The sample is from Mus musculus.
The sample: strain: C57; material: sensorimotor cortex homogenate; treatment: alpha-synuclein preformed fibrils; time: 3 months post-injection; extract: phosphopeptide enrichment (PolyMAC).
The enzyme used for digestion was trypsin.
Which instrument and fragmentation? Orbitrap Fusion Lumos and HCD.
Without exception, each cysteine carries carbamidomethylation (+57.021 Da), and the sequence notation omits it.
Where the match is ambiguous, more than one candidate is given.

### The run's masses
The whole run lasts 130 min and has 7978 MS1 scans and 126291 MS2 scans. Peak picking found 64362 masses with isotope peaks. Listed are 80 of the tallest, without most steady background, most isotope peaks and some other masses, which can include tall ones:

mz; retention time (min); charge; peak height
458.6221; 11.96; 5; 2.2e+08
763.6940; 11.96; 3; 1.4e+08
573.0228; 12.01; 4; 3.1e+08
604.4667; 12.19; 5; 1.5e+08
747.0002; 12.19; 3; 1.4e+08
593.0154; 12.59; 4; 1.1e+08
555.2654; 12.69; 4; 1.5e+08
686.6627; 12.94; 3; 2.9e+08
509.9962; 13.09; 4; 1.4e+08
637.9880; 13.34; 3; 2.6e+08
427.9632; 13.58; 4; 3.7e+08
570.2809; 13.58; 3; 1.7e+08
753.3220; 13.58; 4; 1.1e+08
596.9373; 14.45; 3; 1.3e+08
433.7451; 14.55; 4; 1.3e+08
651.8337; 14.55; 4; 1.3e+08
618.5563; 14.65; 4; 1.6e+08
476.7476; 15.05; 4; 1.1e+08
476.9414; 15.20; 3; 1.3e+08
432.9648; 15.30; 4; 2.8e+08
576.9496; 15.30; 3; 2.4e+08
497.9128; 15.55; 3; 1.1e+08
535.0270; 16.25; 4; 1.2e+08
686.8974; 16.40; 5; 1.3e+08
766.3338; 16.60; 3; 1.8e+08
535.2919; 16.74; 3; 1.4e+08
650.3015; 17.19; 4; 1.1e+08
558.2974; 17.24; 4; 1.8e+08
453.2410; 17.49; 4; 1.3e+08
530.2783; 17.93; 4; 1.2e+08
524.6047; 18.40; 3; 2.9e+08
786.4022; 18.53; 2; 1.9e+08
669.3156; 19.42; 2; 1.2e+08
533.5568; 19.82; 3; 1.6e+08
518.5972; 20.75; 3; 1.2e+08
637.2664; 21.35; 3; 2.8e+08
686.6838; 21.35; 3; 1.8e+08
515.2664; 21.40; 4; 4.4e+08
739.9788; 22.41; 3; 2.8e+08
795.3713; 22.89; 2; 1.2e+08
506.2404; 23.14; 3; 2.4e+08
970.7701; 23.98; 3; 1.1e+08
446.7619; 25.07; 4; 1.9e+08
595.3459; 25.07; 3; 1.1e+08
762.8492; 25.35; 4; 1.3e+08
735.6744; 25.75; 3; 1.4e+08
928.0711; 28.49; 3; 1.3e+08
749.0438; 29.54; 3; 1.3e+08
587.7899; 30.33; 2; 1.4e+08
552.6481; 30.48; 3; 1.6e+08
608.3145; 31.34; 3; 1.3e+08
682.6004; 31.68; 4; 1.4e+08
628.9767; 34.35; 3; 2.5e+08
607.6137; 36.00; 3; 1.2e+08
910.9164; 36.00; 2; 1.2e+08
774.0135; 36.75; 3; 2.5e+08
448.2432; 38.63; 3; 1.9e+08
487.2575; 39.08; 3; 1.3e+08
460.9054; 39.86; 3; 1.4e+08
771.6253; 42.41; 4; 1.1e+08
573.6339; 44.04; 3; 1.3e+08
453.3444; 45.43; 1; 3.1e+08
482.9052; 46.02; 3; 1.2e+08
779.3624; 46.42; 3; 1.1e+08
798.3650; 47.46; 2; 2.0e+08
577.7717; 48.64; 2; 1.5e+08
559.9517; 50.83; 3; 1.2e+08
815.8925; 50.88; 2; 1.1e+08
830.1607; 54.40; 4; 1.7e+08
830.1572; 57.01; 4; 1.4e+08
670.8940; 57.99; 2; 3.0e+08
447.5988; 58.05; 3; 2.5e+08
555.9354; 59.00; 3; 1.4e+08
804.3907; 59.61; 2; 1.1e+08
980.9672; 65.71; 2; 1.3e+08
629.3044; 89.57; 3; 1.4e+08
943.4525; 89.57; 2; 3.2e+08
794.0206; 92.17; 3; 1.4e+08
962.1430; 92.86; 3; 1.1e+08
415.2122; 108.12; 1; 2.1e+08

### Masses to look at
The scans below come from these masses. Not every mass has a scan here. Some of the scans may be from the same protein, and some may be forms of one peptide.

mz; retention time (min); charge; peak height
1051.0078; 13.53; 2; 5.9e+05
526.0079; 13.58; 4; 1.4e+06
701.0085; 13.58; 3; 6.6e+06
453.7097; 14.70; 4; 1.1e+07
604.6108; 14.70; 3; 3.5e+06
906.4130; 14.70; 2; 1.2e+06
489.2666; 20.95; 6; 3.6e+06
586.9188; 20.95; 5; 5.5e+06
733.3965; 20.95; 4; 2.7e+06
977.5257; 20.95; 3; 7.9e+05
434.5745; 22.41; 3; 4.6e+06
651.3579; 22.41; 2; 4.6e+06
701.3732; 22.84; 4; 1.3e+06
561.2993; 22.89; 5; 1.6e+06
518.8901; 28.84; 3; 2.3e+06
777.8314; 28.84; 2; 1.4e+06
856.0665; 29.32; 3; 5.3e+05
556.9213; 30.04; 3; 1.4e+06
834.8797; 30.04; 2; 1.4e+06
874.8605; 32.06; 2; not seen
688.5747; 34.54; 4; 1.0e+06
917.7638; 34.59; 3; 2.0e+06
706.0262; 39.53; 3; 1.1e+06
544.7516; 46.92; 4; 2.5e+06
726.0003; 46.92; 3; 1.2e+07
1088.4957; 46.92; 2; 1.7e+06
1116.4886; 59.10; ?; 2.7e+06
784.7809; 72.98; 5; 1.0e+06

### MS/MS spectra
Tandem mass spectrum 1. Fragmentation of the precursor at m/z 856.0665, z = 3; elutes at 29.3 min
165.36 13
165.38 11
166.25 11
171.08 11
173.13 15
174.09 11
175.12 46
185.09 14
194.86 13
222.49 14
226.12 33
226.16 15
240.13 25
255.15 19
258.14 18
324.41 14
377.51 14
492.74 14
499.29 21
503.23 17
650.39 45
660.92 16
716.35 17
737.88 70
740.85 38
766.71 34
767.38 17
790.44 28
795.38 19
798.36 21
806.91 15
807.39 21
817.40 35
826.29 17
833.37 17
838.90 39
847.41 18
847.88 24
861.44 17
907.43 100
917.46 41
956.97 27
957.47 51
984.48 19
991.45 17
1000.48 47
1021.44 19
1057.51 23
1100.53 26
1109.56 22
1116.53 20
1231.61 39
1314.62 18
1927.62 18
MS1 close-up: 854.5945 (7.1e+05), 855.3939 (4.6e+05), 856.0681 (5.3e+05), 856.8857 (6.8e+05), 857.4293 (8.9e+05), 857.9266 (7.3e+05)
Assigned peaks:
- 907.43: y16++
- 737.88: y13++
- 957.47: y17++ iso1
- 1000.48: y18++
- 175.12: y1
- 838.90: y15++
- 1231.61: y11
- 956.97: y17++
- 1100.53: y20++
- 1116.53: y10-H2O
- 255.15: y2-NH3
- 795.38: y14++
- 171.08: b2-H3PO4
Top hit: ST[Phospho]PSLSVHSDSRPPSSTYQQAPR via the M+1 peak [0.55]; alternatively S[Phospho]TPSLSVHSDSRPPSSTYQQAPR via the M+1 peak [0.35]
The fragments leave the site open.

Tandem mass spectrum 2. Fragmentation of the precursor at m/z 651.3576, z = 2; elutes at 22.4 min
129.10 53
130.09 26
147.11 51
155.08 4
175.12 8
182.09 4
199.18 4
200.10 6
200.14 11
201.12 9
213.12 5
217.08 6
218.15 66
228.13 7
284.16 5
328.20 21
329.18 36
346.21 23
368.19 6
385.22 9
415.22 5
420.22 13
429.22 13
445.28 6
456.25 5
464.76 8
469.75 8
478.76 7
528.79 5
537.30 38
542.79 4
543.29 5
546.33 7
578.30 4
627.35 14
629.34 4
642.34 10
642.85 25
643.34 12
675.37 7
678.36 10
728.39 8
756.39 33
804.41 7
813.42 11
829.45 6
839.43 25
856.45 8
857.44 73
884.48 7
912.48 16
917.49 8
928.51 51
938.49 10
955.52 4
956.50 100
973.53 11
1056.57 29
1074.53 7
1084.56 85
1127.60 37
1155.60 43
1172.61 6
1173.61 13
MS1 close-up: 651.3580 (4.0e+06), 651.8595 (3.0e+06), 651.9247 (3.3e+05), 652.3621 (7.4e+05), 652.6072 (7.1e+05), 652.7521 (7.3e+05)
Assigned peaks:
- 956.50: b8
- 1084.56: b9
- 857.44: b7
- 218.15: y2
- 129.10: y1-H2O
- 928.51: a8
- 147.11: y1
- 1155.60: b10
- 537.30: y9++
- 1127.60: a10
- 329.18: y3-NH3
- 756.39: b6
- 1056.57: y9-NH3
- 130.09: y1-NH3
- 839.43: b7-H2O
- 642.85: precursor-NH3++
- 346.21: y3
- 328.20: y3-H2O
- 627.35: b5
- 429.22: b7++
- 420.22: b7-H2O++
- 200.14: y2-H2O
- 938.49: b8-H2O
- 385.22: b3
- 201.12: a2
- 728.39: a6
- 917.49: y8
- 469.75: b8-H2O++
- 478.76: b8++
- 675.37: y6
- 804.41: y7
- 546.33: y5
- 228.13: VQ internal
- 829.45: a7
- 200.10: QA internal
- 368.19: b3-NH3
- 445.28: y4
- 543.29: b9++ iso1
- 528.79: y9-NH3++
- 542.79: b9++
- 578.30: b10++
Top hit: LDRLEETVQAK [0.99]

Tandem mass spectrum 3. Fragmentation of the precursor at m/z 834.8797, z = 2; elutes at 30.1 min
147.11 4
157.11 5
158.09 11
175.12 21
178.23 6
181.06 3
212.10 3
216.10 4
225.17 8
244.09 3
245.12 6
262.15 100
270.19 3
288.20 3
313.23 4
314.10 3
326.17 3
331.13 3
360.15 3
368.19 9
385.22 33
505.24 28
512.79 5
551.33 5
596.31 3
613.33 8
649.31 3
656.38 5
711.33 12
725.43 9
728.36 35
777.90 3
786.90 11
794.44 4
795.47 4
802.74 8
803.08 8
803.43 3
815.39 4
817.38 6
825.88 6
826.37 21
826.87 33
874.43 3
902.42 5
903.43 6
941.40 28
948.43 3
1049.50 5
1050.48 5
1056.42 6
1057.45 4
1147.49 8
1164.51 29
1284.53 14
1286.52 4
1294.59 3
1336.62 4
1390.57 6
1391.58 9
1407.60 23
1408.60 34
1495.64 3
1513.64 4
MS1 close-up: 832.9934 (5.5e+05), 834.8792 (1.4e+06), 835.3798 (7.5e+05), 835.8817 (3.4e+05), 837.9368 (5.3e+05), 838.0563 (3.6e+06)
Assigned peaks:
- 262.15: y2
- 728.36: b6
- 1408.60: b12 iso1
- 826.87: precursor-NH3++ iso1
- 385.22: b3
- 1164.51: b10
- 505.24: y4
- 941.40: y8
- 1407.60: b12
- 175.12: y1
- 826.37: precursor-NH3++
- 1284.53: y11
- 711.33: b6-NH3
- 158.09: y1-NH3
- 1391.58: b12-NH3 iso1
- 368.19: b3-NH3
- 613.33: b5
- 1147.49: b10-NH3
- 1390.57: b12-NH3
- 245.12: y2-NH3
- 825.88: precursor-H2O++
- 1056.42: y9
- 903.43: b8 iso1
- 902.42: b8
- 157.11: y1-H2O
- 1049.50: b9
- 216.10: DQ-CO internal
- 815.39: b7
- 244.09: DQ internal
- 331.13: QDS internal
- 270.19: b2
- 596.31: b5-NH3
- 874.43: a8
- 360.15: y3-NH3
Top hit: RLDVEDSSFDQDSR [0.99]

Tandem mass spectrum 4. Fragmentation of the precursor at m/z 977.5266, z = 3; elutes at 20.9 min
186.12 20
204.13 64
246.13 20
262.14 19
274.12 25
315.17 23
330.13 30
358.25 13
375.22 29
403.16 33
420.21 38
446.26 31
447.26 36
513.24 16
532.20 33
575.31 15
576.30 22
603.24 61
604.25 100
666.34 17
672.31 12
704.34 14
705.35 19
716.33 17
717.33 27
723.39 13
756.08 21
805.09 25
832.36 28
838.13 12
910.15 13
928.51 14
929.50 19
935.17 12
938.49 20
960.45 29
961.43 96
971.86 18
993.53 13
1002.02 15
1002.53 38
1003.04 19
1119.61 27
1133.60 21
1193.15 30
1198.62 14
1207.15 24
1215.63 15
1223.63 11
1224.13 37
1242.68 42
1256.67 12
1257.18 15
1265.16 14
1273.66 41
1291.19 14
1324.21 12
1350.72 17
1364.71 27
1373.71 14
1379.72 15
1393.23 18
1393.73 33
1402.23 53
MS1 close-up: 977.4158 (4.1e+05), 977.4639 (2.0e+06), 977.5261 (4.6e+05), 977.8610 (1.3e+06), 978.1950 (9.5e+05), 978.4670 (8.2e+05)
Assigned peaks:
- 204.13: y2
- 420.21: y4
- 1364.71: y25-NH3++
- 315.17: y3-H2O
- 186.12: b2
- 971.86: precursor-NH3+++
- 666.34: y6
- 1002.02: y18++
- 928.51: b9
- 1291.19: b24-NH3++
- 1223.63: y22++
Top hit: KGTVVAEKDRPHEGTRPVHAVFVSEGK [0.60]

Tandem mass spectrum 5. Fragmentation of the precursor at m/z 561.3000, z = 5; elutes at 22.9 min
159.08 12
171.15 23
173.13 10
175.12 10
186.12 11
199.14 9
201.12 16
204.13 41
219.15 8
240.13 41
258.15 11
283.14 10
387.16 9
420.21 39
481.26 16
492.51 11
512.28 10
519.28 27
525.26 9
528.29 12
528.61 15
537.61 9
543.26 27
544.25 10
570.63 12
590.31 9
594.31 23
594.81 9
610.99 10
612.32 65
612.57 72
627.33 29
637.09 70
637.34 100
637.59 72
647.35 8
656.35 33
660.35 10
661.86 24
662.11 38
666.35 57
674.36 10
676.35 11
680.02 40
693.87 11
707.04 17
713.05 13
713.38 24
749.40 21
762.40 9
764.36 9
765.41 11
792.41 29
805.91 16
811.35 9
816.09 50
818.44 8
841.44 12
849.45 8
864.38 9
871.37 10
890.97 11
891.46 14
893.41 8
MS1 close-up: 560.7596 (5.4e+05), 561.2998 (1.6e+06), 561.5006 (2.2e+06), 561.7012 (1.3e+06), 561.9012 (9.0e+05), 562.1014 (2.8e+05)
Assigned peaks:
- 666.35: y6
- 816.09: y22+++
- 240.13: b3-H2O
- 204.13: y2
- 680.02: b19+++
- 420.21: y4
- 656.35: b18+++
- 792.41: y21+++
- 519.28: y5
- 713.38: b20+++ iso1
- 749.40: y20+++
- 713.05: b20+++
- 528.29: y10-NH3++
- 159.08: b2
- 765.41: y7
- 258.15: b3
- 186.12: y2-H2O
- 818.44: y8-H2O
Top hit: GTVVAEKDRPHEGTRPVHAVFVSEGK [0.90]

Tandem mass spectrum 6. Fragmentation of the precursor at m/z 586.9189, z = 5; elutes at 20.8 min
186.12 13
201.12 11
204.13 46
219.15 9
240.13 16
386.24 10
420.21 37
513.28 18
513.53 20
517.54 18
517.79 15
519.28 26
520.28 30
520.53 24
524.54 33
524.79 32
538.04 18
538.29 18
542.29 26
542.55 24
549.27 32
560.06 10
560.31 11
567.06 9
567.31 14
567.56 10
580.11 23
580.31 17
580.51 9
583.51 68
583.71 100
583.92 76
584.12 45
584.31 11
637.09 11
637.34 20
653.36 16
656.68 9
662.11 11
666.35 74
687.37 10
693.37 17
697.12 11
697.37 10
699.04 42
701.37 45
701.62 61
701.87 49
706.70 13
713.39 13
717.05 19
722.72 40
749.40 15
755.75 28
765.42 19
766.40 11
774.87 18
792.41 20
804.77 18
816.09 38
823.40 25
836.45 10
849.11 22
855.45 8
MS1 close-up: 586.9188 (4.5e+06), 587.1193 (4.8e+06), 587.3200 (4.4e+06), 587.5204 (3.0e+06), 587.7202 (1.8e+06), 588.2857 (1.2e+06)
Against scan 5, this peptide measures about 128.09 Da heavier. Recurring here: scan 5's y2, y4, y5, y6, y7, y20+++, y21+++ and y22+++. Shifted by that mass, divided by the ion's charge: scan 5's b3 to 386.24 (b4 here), b18+++ to 699.04 (b19+++ here), b19+++ to 722.72 (b20+++ here), b20+++ to 755.75 (b21+++ here).
Assigned peaks:
- 583.71: precursor-NH3^5 iso1
- 583.92: precursor-NH3^5 iso2
- 666.35: y6
- 583.51: precursor-NH3^5
- 204.13: y2
- 584.12: precursor-NH3^5 iso3
- 699.04: b19+++
- 722.72: b20+++
- 816.09: y22+++
- 420.21: y4
- 755.75: b21+++
- 519.28: y5
- 849.11: y23+++
- 792.41: y21+++
- 765.42: y7
- 538.29: y15+++
- 804.77: b22+++
- 653.36: b18+++
- 749.40: y20+++
- 706.70: y19+++
- 186.12: b2
- 386.24: b4
- 836.45: y8
Top hit: KGTVVAEKDRPHEGTRPVHAVFVSEGK [0.99]

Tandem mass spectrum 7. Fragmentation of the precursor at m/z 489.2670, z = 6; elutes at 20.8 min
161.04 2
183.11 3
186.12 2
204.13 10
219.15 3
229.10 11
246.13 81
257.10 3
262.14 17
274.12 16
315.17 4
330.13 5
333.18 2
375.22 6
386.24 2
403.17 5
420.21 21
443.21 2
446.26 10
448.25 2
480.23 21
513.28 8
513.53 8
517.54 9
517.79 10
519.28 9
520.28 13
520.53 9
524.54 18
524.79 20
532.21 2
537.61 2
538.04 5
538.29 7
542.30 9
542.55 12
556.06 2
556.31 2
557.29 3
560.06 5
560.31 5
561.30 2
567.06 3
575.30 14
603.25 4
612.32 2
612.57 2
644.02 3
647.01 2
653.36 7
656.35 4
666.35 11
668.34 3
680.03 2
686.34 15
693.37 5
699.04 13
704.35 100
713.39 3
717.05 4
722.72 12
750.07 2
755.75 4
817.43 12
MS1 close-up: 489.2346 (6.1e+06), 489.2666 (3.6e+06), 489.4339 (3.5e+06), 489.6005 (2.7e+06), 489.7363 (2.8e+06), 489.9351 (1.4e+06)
Same neutral mass as scan 6, at another charge and at about the same time. Recurring here: scan 6's b19+++, b20+++, b21+++, y2, y4, y5, y6 and y15+++.
Assigned peaks:
- 420.21: y4
- 699.04: b19+++
- 722.72: b20+++
- 666.35: y6
- 204.13: y2
- 519.28: y5
- 653.36: b18+++
- 538.29: y15+++
- 755.75: b21+++
- 315.17: y3-H2O
- 186.12: b2
- 333.18: y3
- 386.24: b4
Top hit: KGTVVAEKDRPHEGTRPVHAVFVSEGK [0.90]
Another precursor seems to contribute: CIEEAIDK/2 at m/z 489.23, with y2 262.14, b2 274.12, y3 375.22, b3 403.17, y4 446.26, b4 532.21, y5 575.30, b5 603.25, y6 704.35, y7 817.43

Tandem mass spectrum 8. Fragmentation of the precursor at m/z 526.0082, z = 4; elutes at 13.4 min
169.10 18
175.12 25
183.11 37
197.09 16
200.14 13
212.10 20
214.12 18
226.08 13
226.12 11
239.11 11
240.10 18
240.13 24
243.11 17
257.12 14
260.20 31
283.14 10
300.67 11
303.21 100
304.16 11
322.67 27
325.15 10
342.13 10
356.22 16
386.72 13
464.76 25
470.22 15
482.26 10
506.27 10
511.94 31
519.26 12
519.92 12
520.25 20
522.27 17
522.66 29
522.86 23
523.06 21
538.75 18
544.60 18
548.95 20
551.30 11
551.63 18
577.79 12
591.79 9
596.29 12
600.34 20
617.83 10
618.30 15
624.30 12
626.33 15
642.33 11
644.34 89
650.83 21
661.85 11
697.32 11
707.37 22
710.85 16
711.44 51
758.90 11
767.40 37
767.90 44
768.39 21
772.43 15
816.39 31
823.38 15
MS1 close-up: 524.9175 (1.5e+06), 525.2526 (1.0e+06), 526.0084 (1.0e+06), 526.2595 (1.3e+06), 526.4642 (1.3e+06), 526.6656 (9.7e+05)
Assigned peaks:
- 711.44: y6
- 767.90: y14-H3PO4++ iso1
- 767.40: y14-H3PO4++
- 260.20: y2
- 816.39: y14++
- 214.12: b2
- 544.60: y14+++
- 356.22: y6++
- 197.09: b2-NH3
- 710.85: y12++
- 618.30: y10++
- 661.85: y12-H3PO4++
- 325.15: b3-NH3
- 283.14: PNA internal
Top hit: VNQQPNANDKNS[Phospho]PPKEIK [0.90]

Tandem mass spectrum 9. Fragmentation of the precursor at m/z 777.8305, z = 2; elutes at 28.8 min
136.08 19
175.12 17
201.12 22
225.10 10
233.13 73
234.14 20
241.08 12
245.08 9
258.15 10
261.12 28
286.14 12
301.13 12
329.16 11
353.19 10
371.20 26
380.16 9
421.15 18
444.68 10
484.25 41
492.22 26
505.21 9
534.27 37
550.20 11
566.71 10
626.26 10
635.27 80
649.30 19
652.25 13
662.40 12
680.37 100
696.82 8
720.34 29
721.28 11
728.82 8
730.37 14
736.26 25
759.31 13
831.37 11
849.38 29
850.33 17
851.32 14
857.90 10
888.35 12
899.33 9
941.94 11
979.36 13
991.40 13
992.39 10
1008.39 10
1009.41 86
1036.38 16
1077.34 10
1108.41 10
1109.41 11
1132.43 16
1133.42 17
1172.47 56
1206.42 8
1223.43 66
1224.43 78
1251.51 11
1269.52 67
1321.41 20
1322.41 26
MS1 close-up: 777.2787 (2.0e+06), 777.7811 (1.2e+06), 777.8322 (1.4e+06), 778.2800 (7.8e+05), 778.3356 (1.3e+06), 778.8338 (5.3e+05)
Assigned peaks:
- 1009.41: y8
- 635.27: y10++
- 233.13: PY-CO internal
- 1269.52: y10
- 1172.47: y9
- 534.27: y4
- 849.38: y7
- 720.34: y6
- 261.12: PY internal
- 371.20: y3
- 736.26: PYCEAD internal
- 234.14: y2
- 136.08: imm. Y
- 649.30: y5
- 421.15: PYC internal
- 991.40: y8-H2O
- 652.25: b11-H2O++
- 301.13: YH internal
- 286.14: b3
- 831.37: y7-H2O
- 1251.51: y10-H2O
- 550.20: PYCE internal
- 353.19: y3-H2O
- 258.15: a3
- 626.26: y10-H2O++
- 225.10: HS internal
- 505.21: y8++
Top hit: DGLPYCEADYHSK [0.99]

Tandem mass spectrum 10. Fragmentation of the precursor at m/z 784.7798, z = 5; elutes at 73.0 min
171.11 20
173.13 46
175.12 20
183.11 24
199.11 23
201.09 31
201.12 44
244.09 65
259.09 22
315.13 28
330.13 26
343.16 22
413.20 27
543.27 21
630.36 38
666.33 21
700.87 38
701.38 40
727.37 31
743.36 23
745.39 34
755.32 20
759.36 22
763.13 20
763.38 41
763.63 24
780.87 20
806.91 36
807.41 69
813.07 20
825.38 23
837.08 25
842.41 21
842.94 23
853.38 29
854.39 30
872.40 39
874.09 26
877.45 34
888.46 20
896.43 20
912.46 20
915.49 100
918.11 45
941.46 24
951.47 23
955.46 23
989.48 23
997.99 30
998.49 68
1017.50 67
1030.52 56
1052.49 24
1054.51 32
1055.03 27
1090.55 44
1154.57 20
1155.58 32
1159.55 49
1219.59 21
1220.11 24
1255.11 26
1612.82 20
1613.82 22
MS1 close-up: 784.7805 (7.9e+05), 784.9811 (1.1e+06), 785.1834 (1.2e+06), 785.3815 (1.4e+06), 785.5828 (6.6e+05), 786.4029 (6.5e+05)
Assigned peaks:
- 915.49: y8
- 807.41: y14++ iso1
- 998.49: y18++ iso1
- 244.09: DQ internal
- 1030.52: y9
- 1159.55: y10
- 173.13: a2
- 201.12: b2
- 701.38: y12++ iso1
- 872.40: b8
- 700.87: y12++
- 630.36: y5
- 806.91: y14++
- 745.39: y6
- 727.37: y6-H2O
- 201.09: AE internal
- 997.99: y18++
- 854.39: b8-H2O
- 315.13: DQA internal
- 413.20: PTVD internal
- 330.13: AEE internal
- 183.11: b2-H2O
- 1052.49: b10-H2O
- 989.48: y18-NH3++
- 743.36: b7
- 199.11: PT internal
- 259.09: EE internal
- 1613.82: y14 iso1
- 343.16: VDQ internal
- 543.27: b5
- 175.12: y1
- 1612.82: y14
- 1154.57: y21++
- 171.11: GI internal
- 813.07: y22+++
Top hit: VTVDQAEEPTVDQAEEAISSHAPDLKEN[Deamidated]GIDTEKPR [0.90]

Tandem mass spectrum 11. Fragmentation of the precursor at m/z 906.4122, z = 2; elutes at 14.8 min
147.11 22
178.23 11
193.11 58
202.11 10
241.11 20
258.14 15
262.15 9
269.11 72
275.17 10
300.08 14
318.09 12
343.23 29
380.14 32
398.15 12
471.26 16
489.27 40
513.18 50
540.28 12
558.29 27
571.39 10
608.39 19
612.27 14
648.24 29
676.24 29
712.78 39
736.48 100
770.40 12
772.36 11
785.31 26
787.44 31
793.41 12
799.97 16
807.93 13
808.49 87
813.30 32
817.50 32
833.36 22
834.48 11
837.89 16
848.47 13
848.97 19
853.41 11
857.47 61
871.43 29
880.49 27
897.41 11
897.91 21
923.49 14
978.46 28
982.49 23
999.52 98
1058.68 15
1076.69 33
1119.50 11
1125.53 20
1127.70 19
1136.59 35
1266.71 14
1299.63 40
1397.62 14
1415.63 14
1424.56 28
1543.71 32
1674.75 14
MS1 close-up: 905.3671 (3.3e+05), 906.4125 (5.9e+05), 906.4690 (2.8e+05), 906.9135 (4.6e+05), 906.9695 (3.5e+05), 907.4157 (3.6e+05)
Assigned peaks:
- 999.52: y8
- 269.11: b2
- 513.18: b4
- 1299.63: y10
- 712.78: b11++
- 1136.59: y9
- 380.14: b3-H2O
- 1543.71: y12
- 813.30: b6
- 787.44: y6
- 648.24: a5
- 676.24: b5
- 1424.56: b11
- 982.49: y8-NH3
- 147.11: y1
- 833.36: b13++
- 897.91: precursor-H2O++ iso1
- 241.11: a2
- 837.89: y13++
- 258.14: y2-NH3
- 1674.75: y13
- 612.27: PDRQD internal
- 398.15: b3
- 772.36: y12++
- 897.41: precursor-H2O++
- 275.17: y2
Top hit: HMEDYHPDRQDIQK [0.99]

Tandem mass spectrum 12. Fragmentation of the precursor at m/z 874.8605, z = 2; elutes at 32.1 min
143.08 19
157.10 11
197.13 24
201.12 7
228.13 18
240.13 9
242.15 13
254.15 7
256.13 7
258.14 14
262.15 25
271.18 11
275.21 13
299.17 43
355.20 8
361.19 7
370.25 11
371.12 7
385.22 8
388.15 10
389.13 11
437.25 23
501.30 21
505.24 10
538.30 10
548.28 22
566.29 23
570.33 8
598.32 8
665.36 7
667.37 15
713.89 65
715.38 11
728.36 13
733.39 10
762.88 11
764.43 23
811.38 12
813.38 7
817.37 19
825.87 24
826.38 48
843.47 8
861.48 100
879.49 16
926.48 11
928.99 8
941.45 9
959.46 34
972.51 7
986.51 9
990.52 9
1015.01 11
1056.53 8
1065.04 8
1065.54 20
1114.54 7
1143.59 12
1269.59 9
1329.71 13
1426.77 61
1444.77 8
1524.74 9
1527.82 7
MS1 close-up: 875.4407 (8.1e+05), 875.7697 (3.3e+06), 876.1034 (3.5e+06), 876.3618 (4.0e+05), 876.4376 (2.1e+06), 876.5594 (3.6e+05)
Against scan 3, the neutral mass is about 79.96 Da heavier. Shared peaks include that scan's b3, b6, y2 and y4.
Assigned peaks:
- 262.15: y2
- 825.87: precursor-H3PO4++
- 728.36: b6
- 505.24: y4
- 385.22: b3
Top hit: RLDVEDS[Phospho]SFDQDSR [0.65]; alternatively RLDVEDSS[Phospho]FDQDSR [0.25]
The fragments leave the site open.

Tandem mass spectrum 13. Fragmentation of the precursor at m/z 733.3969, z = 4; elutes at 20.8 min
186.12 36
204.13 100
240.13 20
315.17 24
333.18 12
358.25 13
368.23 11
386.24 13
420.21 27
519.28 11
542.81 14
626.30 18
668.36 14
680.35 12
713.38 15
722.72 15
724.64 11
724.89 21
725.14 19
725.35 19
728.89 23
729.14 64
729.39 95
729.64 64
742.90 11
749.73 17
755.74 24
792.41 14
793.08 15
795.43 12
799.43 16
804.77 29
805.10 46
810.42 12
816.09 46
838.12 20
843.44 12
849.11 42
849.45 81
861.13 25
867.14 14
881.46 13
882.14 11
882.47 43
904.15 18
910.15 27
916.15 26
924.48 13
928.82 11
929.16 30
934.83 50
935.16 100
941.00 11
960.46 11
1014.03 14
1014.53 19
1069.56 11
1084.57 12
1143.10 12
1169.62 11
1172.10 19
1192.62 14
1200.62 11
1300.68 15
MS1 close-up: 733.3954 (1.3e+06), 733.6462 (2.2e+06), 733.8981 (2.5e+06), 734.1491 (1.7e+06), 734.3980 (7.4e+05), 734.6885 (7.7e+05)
The same neutral mass as scan 7, at another charge and at about the same time. Recurring here: that scan's b2, b4, b20+++, b21+++, y2, y3, y4 and y5.
Assigned peaks:
- 935.16: y26+++ iso1
- 204.13: y2
- 729.39: precursor-NH3++++ iso1
- 849.45: y23+++ iso1
- 729.64: precursor-NH3++++ iso2
- 729.14: precursor-NH3++++
- 934.83: y26+++
- 816.09: y22+++
- 805.10: b22+++ iso1
- 849.11: y23+++
- 186.12: b2
- 929.16: b26+++ iso1
- 804.77: b22+++
- 420.21: y4
- 315.17: y3-H2O
- 755.74: b21+++
- 728.89: precursor-H2O++++
- 722.72: b20+++
- 542.81: b10++
- 668.36: y18+++
- 792.41: y21+++
- 881.46: b16++
- 386.24: b4
- 358.25: a4
- 333.18: y3
- 519.28: y5
- 882.14: y24+++
- 928.82: b26+++
- 1169.62: y11
- 368.23: b4-H2O
Top hit: KGTVVAEKDRPHEGTRPVHAVFVSEGK [0.99]

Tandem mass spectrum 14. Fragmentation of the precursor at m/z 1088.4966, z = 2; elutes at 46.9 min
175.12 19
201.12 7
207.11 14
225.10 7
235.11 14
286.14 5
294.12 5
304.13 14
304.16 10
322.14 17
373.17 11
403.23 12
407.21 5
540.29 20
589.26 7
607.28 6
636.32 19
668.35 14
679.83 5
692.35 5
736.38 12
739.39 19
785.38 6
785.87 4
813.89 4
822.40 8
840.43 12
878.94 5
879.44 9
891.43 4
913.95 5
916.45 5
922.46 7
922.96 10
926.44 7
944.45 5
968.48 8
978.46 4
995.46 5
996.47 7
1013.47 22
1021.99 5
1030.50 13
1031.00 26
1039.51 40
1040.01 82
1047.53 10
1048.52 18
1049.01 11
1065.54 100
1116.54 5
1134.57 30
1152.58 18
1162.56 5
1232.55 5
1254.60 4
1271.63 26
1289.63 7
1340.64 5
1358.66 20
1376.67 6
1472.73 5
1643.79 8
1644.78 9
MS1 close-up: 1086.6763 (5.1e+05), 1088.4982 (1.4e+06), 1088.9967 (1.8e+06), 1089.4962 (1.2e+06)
Assigned peaks:
- 1065.54: y9
- 1040.01: precursor-H3PO4++ iso1
- 1039.51: precursor-H3PO4++
- 1134.57: y10-H3PO4
- 1271.63: y11-H3PO4
- 1013.47: b10-H3PO4
- 540.29: y4
- 1358.66: y12-H3PO4
- 739.39: y6
- 175.12: y1
- 636.32: y11-H3PO4++
- 1048.52: y9-NH3
- 322.14: b3
- 668.35: y5
- 207.11: a2
- 235.11: b2
- 304.13: b3-H2O
- 403.23: y3
- 736.38: y13-H3PO4++
- 840.43: y7
- 373.17: SLGD internal
- 922.96: y17-H3PO4++ iso1
- 304.16: y2
- 1047.53: y9-H2O
- 879.44: y16-H3PO4++ iso1
- 1644.78: y15-H3PO4 iso1
- 822.40: y15-H3PO4++
- 1643.79: y15-H3PO4
- 968.48: y8
- 926.44: b9-H2O
- 589.26: b6-H2O
- 225.10: SH internal
- 922.46: y17-H3PO4++
- 201.12: SL internal
- 607.28: b6
- 944.45: b9
- 679.83: y12-H3PO4++
- 1232.55: y10
- 878.94: y16-H3PO4++
- 916.45: a9
Top hit: SFSLGDLSHS[Phospho]PQTAQHVER [0.98]

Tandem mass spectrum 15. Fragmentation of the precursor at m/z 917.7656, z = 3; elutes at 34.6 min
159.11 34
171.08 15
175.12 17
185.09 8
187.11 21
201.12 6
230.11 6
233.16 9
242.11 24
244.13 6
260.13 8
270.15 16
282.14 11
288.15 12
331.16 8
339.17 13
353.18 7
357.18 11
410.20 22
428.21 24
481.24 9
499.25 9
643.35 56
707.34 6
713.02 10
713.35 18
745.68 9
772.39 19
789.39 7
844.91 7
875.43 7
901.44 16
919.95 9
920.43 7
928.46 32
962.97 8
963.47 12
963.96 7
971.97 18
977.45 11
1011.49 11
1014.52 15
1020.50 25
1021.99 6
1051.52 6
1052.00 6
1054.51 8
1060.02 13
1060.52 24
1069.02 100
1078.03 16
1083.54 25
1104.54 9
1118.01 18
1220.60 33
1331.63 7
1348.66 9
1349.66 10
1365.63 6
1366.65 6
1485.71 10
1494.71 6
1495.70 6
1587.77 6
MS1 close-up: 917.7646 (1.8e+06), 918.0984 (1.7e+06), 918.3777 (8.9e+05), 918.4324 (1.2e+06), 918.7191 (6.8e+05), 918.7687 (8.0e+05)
Assigned peaks:
- 1069.02: y20-H3PO4++
- 643.35: y6
- 159.11: a2
- 1220.60: y11-H3PO4
- 928.46: y17-H3PO4++
- 1083.54: y10-H3PO4
- 1020.50: y19-H3PO4++
- 428.21: b5-H2O
- 242.11: TSA-H2O internal
- 187.11: b2
- 772.39: y7
- 971.97: y18-H3PO4++
- 1118.01: y20++
- 175.12: y1
- 270.15: b3-H2O
- 901.44: y8
- 1014.52: y9
- 288.15: b3
- 282.14: PPS internal
- 977.45: y17++
- 357.18: b4-H2O
- 1485.71: y13-H3PO4
- 1349.66: y12-H3PO4 iso1
- 1348.66: y12-H3PO4
- 1104.54: y21-H3PO4++
- 499.25: b6-H2O
- 331.16: TSAA internal
- 185.09: PS internal
- 1054.51: b21-H3PO4++
- 260.13: TSA internal
- 353.18: APPS internal
- 230.11: SAA internal
- 201.12: VT internal
Top hit: SVTSAAPPSPATTHQHS[Phospho]LEEPSNGIR [0.99]

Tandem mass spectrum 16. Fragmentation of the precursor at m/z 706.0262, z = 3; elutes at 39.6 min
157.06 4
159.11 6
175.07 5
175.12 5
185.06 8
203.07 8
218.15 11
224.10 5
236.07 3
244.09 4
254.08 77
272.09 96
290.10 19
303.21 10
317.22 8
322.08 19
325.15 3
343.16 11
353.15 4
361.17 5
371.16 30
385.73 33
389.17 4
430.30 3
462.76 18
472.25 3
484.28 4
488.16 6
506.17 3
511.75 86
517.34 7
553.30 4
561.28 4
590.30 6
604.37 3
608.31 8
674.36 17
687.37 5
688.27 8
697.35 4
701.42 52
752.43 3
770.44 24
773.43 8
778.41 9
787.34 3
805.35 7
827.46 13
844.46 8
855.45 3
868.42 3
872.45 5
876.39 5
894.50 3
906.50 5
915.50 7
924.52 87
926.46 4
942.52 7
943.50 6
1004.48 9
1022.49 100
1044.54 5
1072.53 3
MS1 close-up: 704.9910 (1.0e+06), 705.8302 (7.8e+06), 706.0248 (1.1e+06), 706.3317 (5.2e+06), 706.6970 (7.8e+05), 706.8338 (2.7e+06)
Assigned peaks:
- 674.36: y6
- 303.21: y2
- 773.43: y7
- 844.46: y8
- 915.50: y9
- 872.45: b9
- 175.12: y1
- 1044.54: y10
- 687.37: b7
- 926.46: b10-NH3
- 472.25: b10++
- 1072.53: b11
Top hit: KSGETALGQAEEAAVGQADKR [0.90]

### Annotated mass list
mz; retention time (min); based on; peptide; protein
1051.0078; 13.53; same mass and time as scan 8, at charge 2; VNQQPNANDKNS[Phospho]PPKEIK; Usp14
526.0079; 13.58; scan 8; VNQQPNANDKNS[Phospho]PPKEIK; Usp14
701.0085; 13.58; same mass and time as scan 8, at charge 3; VNQQPNANDKNS[Phospho]PPKEIK; Usp14
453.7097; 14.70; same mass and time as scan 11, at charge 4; HMEDYHPDRQDIQK; Arhgef7
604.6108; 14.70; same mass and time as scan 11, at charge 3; HMEDYHPDRQDIQK; Arhgef7
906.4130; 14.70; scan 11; HMEDYHPDRQDIQK; Arhgef7
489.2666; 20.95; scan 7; KGTVVAEKDRPHEGTRPVHAVFVSEGK; Coro1a
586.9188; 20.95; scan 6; KGTVVAEKDRPHEGTRPVHAVFVSEGK; Coro1a
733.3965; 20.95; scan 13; KGTVVAEKDRPHEGTRPVHAVFVSEGK; Coro1a
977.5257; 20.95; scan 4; KGTVVAEKDRPHEGTRPVHAVFVSEGK (uncertain); Coro1a, if the peptide is right
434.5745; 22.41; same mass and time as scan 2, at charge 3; LDRLEETVQAK; Coro1a
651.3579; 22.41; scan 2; LDRLEETVQAK; Coro1a
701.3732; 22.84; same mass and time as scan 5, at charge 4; GTVVAEKDRPHEGTRPVHAVFVSEGK; Coro1a
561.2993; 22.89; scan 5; GTVVAEKDRPHEGTRPVHAVFVSEGK; Coro1a
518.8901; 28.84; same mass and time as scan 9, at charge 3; DGLPYCEADYHSK; Ablim2
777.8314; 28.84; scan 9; DGLPYCEADYHSK; Ablim2
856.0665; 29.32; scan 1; ST[Phospho]PSLSVHSDSRPPSSTYQQAPR via the M+1 peak (site uncertain); Ablim2
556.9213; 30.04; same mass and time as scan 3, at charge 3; RLDVEDSSFDQDSR; Ablim2
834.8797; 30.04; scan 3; RLDVEDSSFDQDSR; Ablim2
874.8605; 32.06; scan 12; RLDVEDS[Phospho]SFDQDSR (site uncertain); Ablim2
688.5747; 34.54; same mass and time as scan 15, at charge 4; SVTSAAPPSPATTHQHS[Phospho]LEEPSNGIR; Akap5
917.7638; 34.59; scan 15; SVTSAAPPSPATTHQHS[Phospho]LEEPSNGIR; Akap5
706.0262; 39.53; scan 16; KSGETALGQAEEAAVGQADKR; Akap5
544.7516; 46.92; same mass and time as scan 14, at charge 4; SFSLGDLSHS[Phospho]PQTAQHVER; Ccdc177
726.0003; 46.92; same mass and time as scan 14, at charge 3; SFSLGDLSHS[Phospho]PQTAQHVER; Ccdc177
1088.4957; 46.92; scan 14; SFSLGDLSHS[Phospho]PQTAQHVER; Ccdc177
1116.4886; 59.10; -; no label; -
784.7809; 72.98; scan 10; VTVDQAEEPTVDQAEEAISSHAPDLKEN[Deamidated]GIDTEKPR; Akap5

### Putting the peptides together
- Scans 1, 3, 9 and 12: 3 peptides of Actin-binding LIM protein 2 (Ablim2, Q8BL65). These scans cover residues 195-207, 397-419 and 446-459 of its 612 residues.
- Scans 2, 5, 6, 7 and 13: 3 peptides of Coronin-1A (Coro1a, O89053). These scans cover residues 207-233 and 451-461 of its 461 residues. Scan 4 may belong here too.
- Scans 10, 15 and 16: 3 peptides of A-kinase anchor protein 5 (Akap5, D3YVF0). These scans cover residues 254-279, 298-318 and 611-646 of its 745 residues.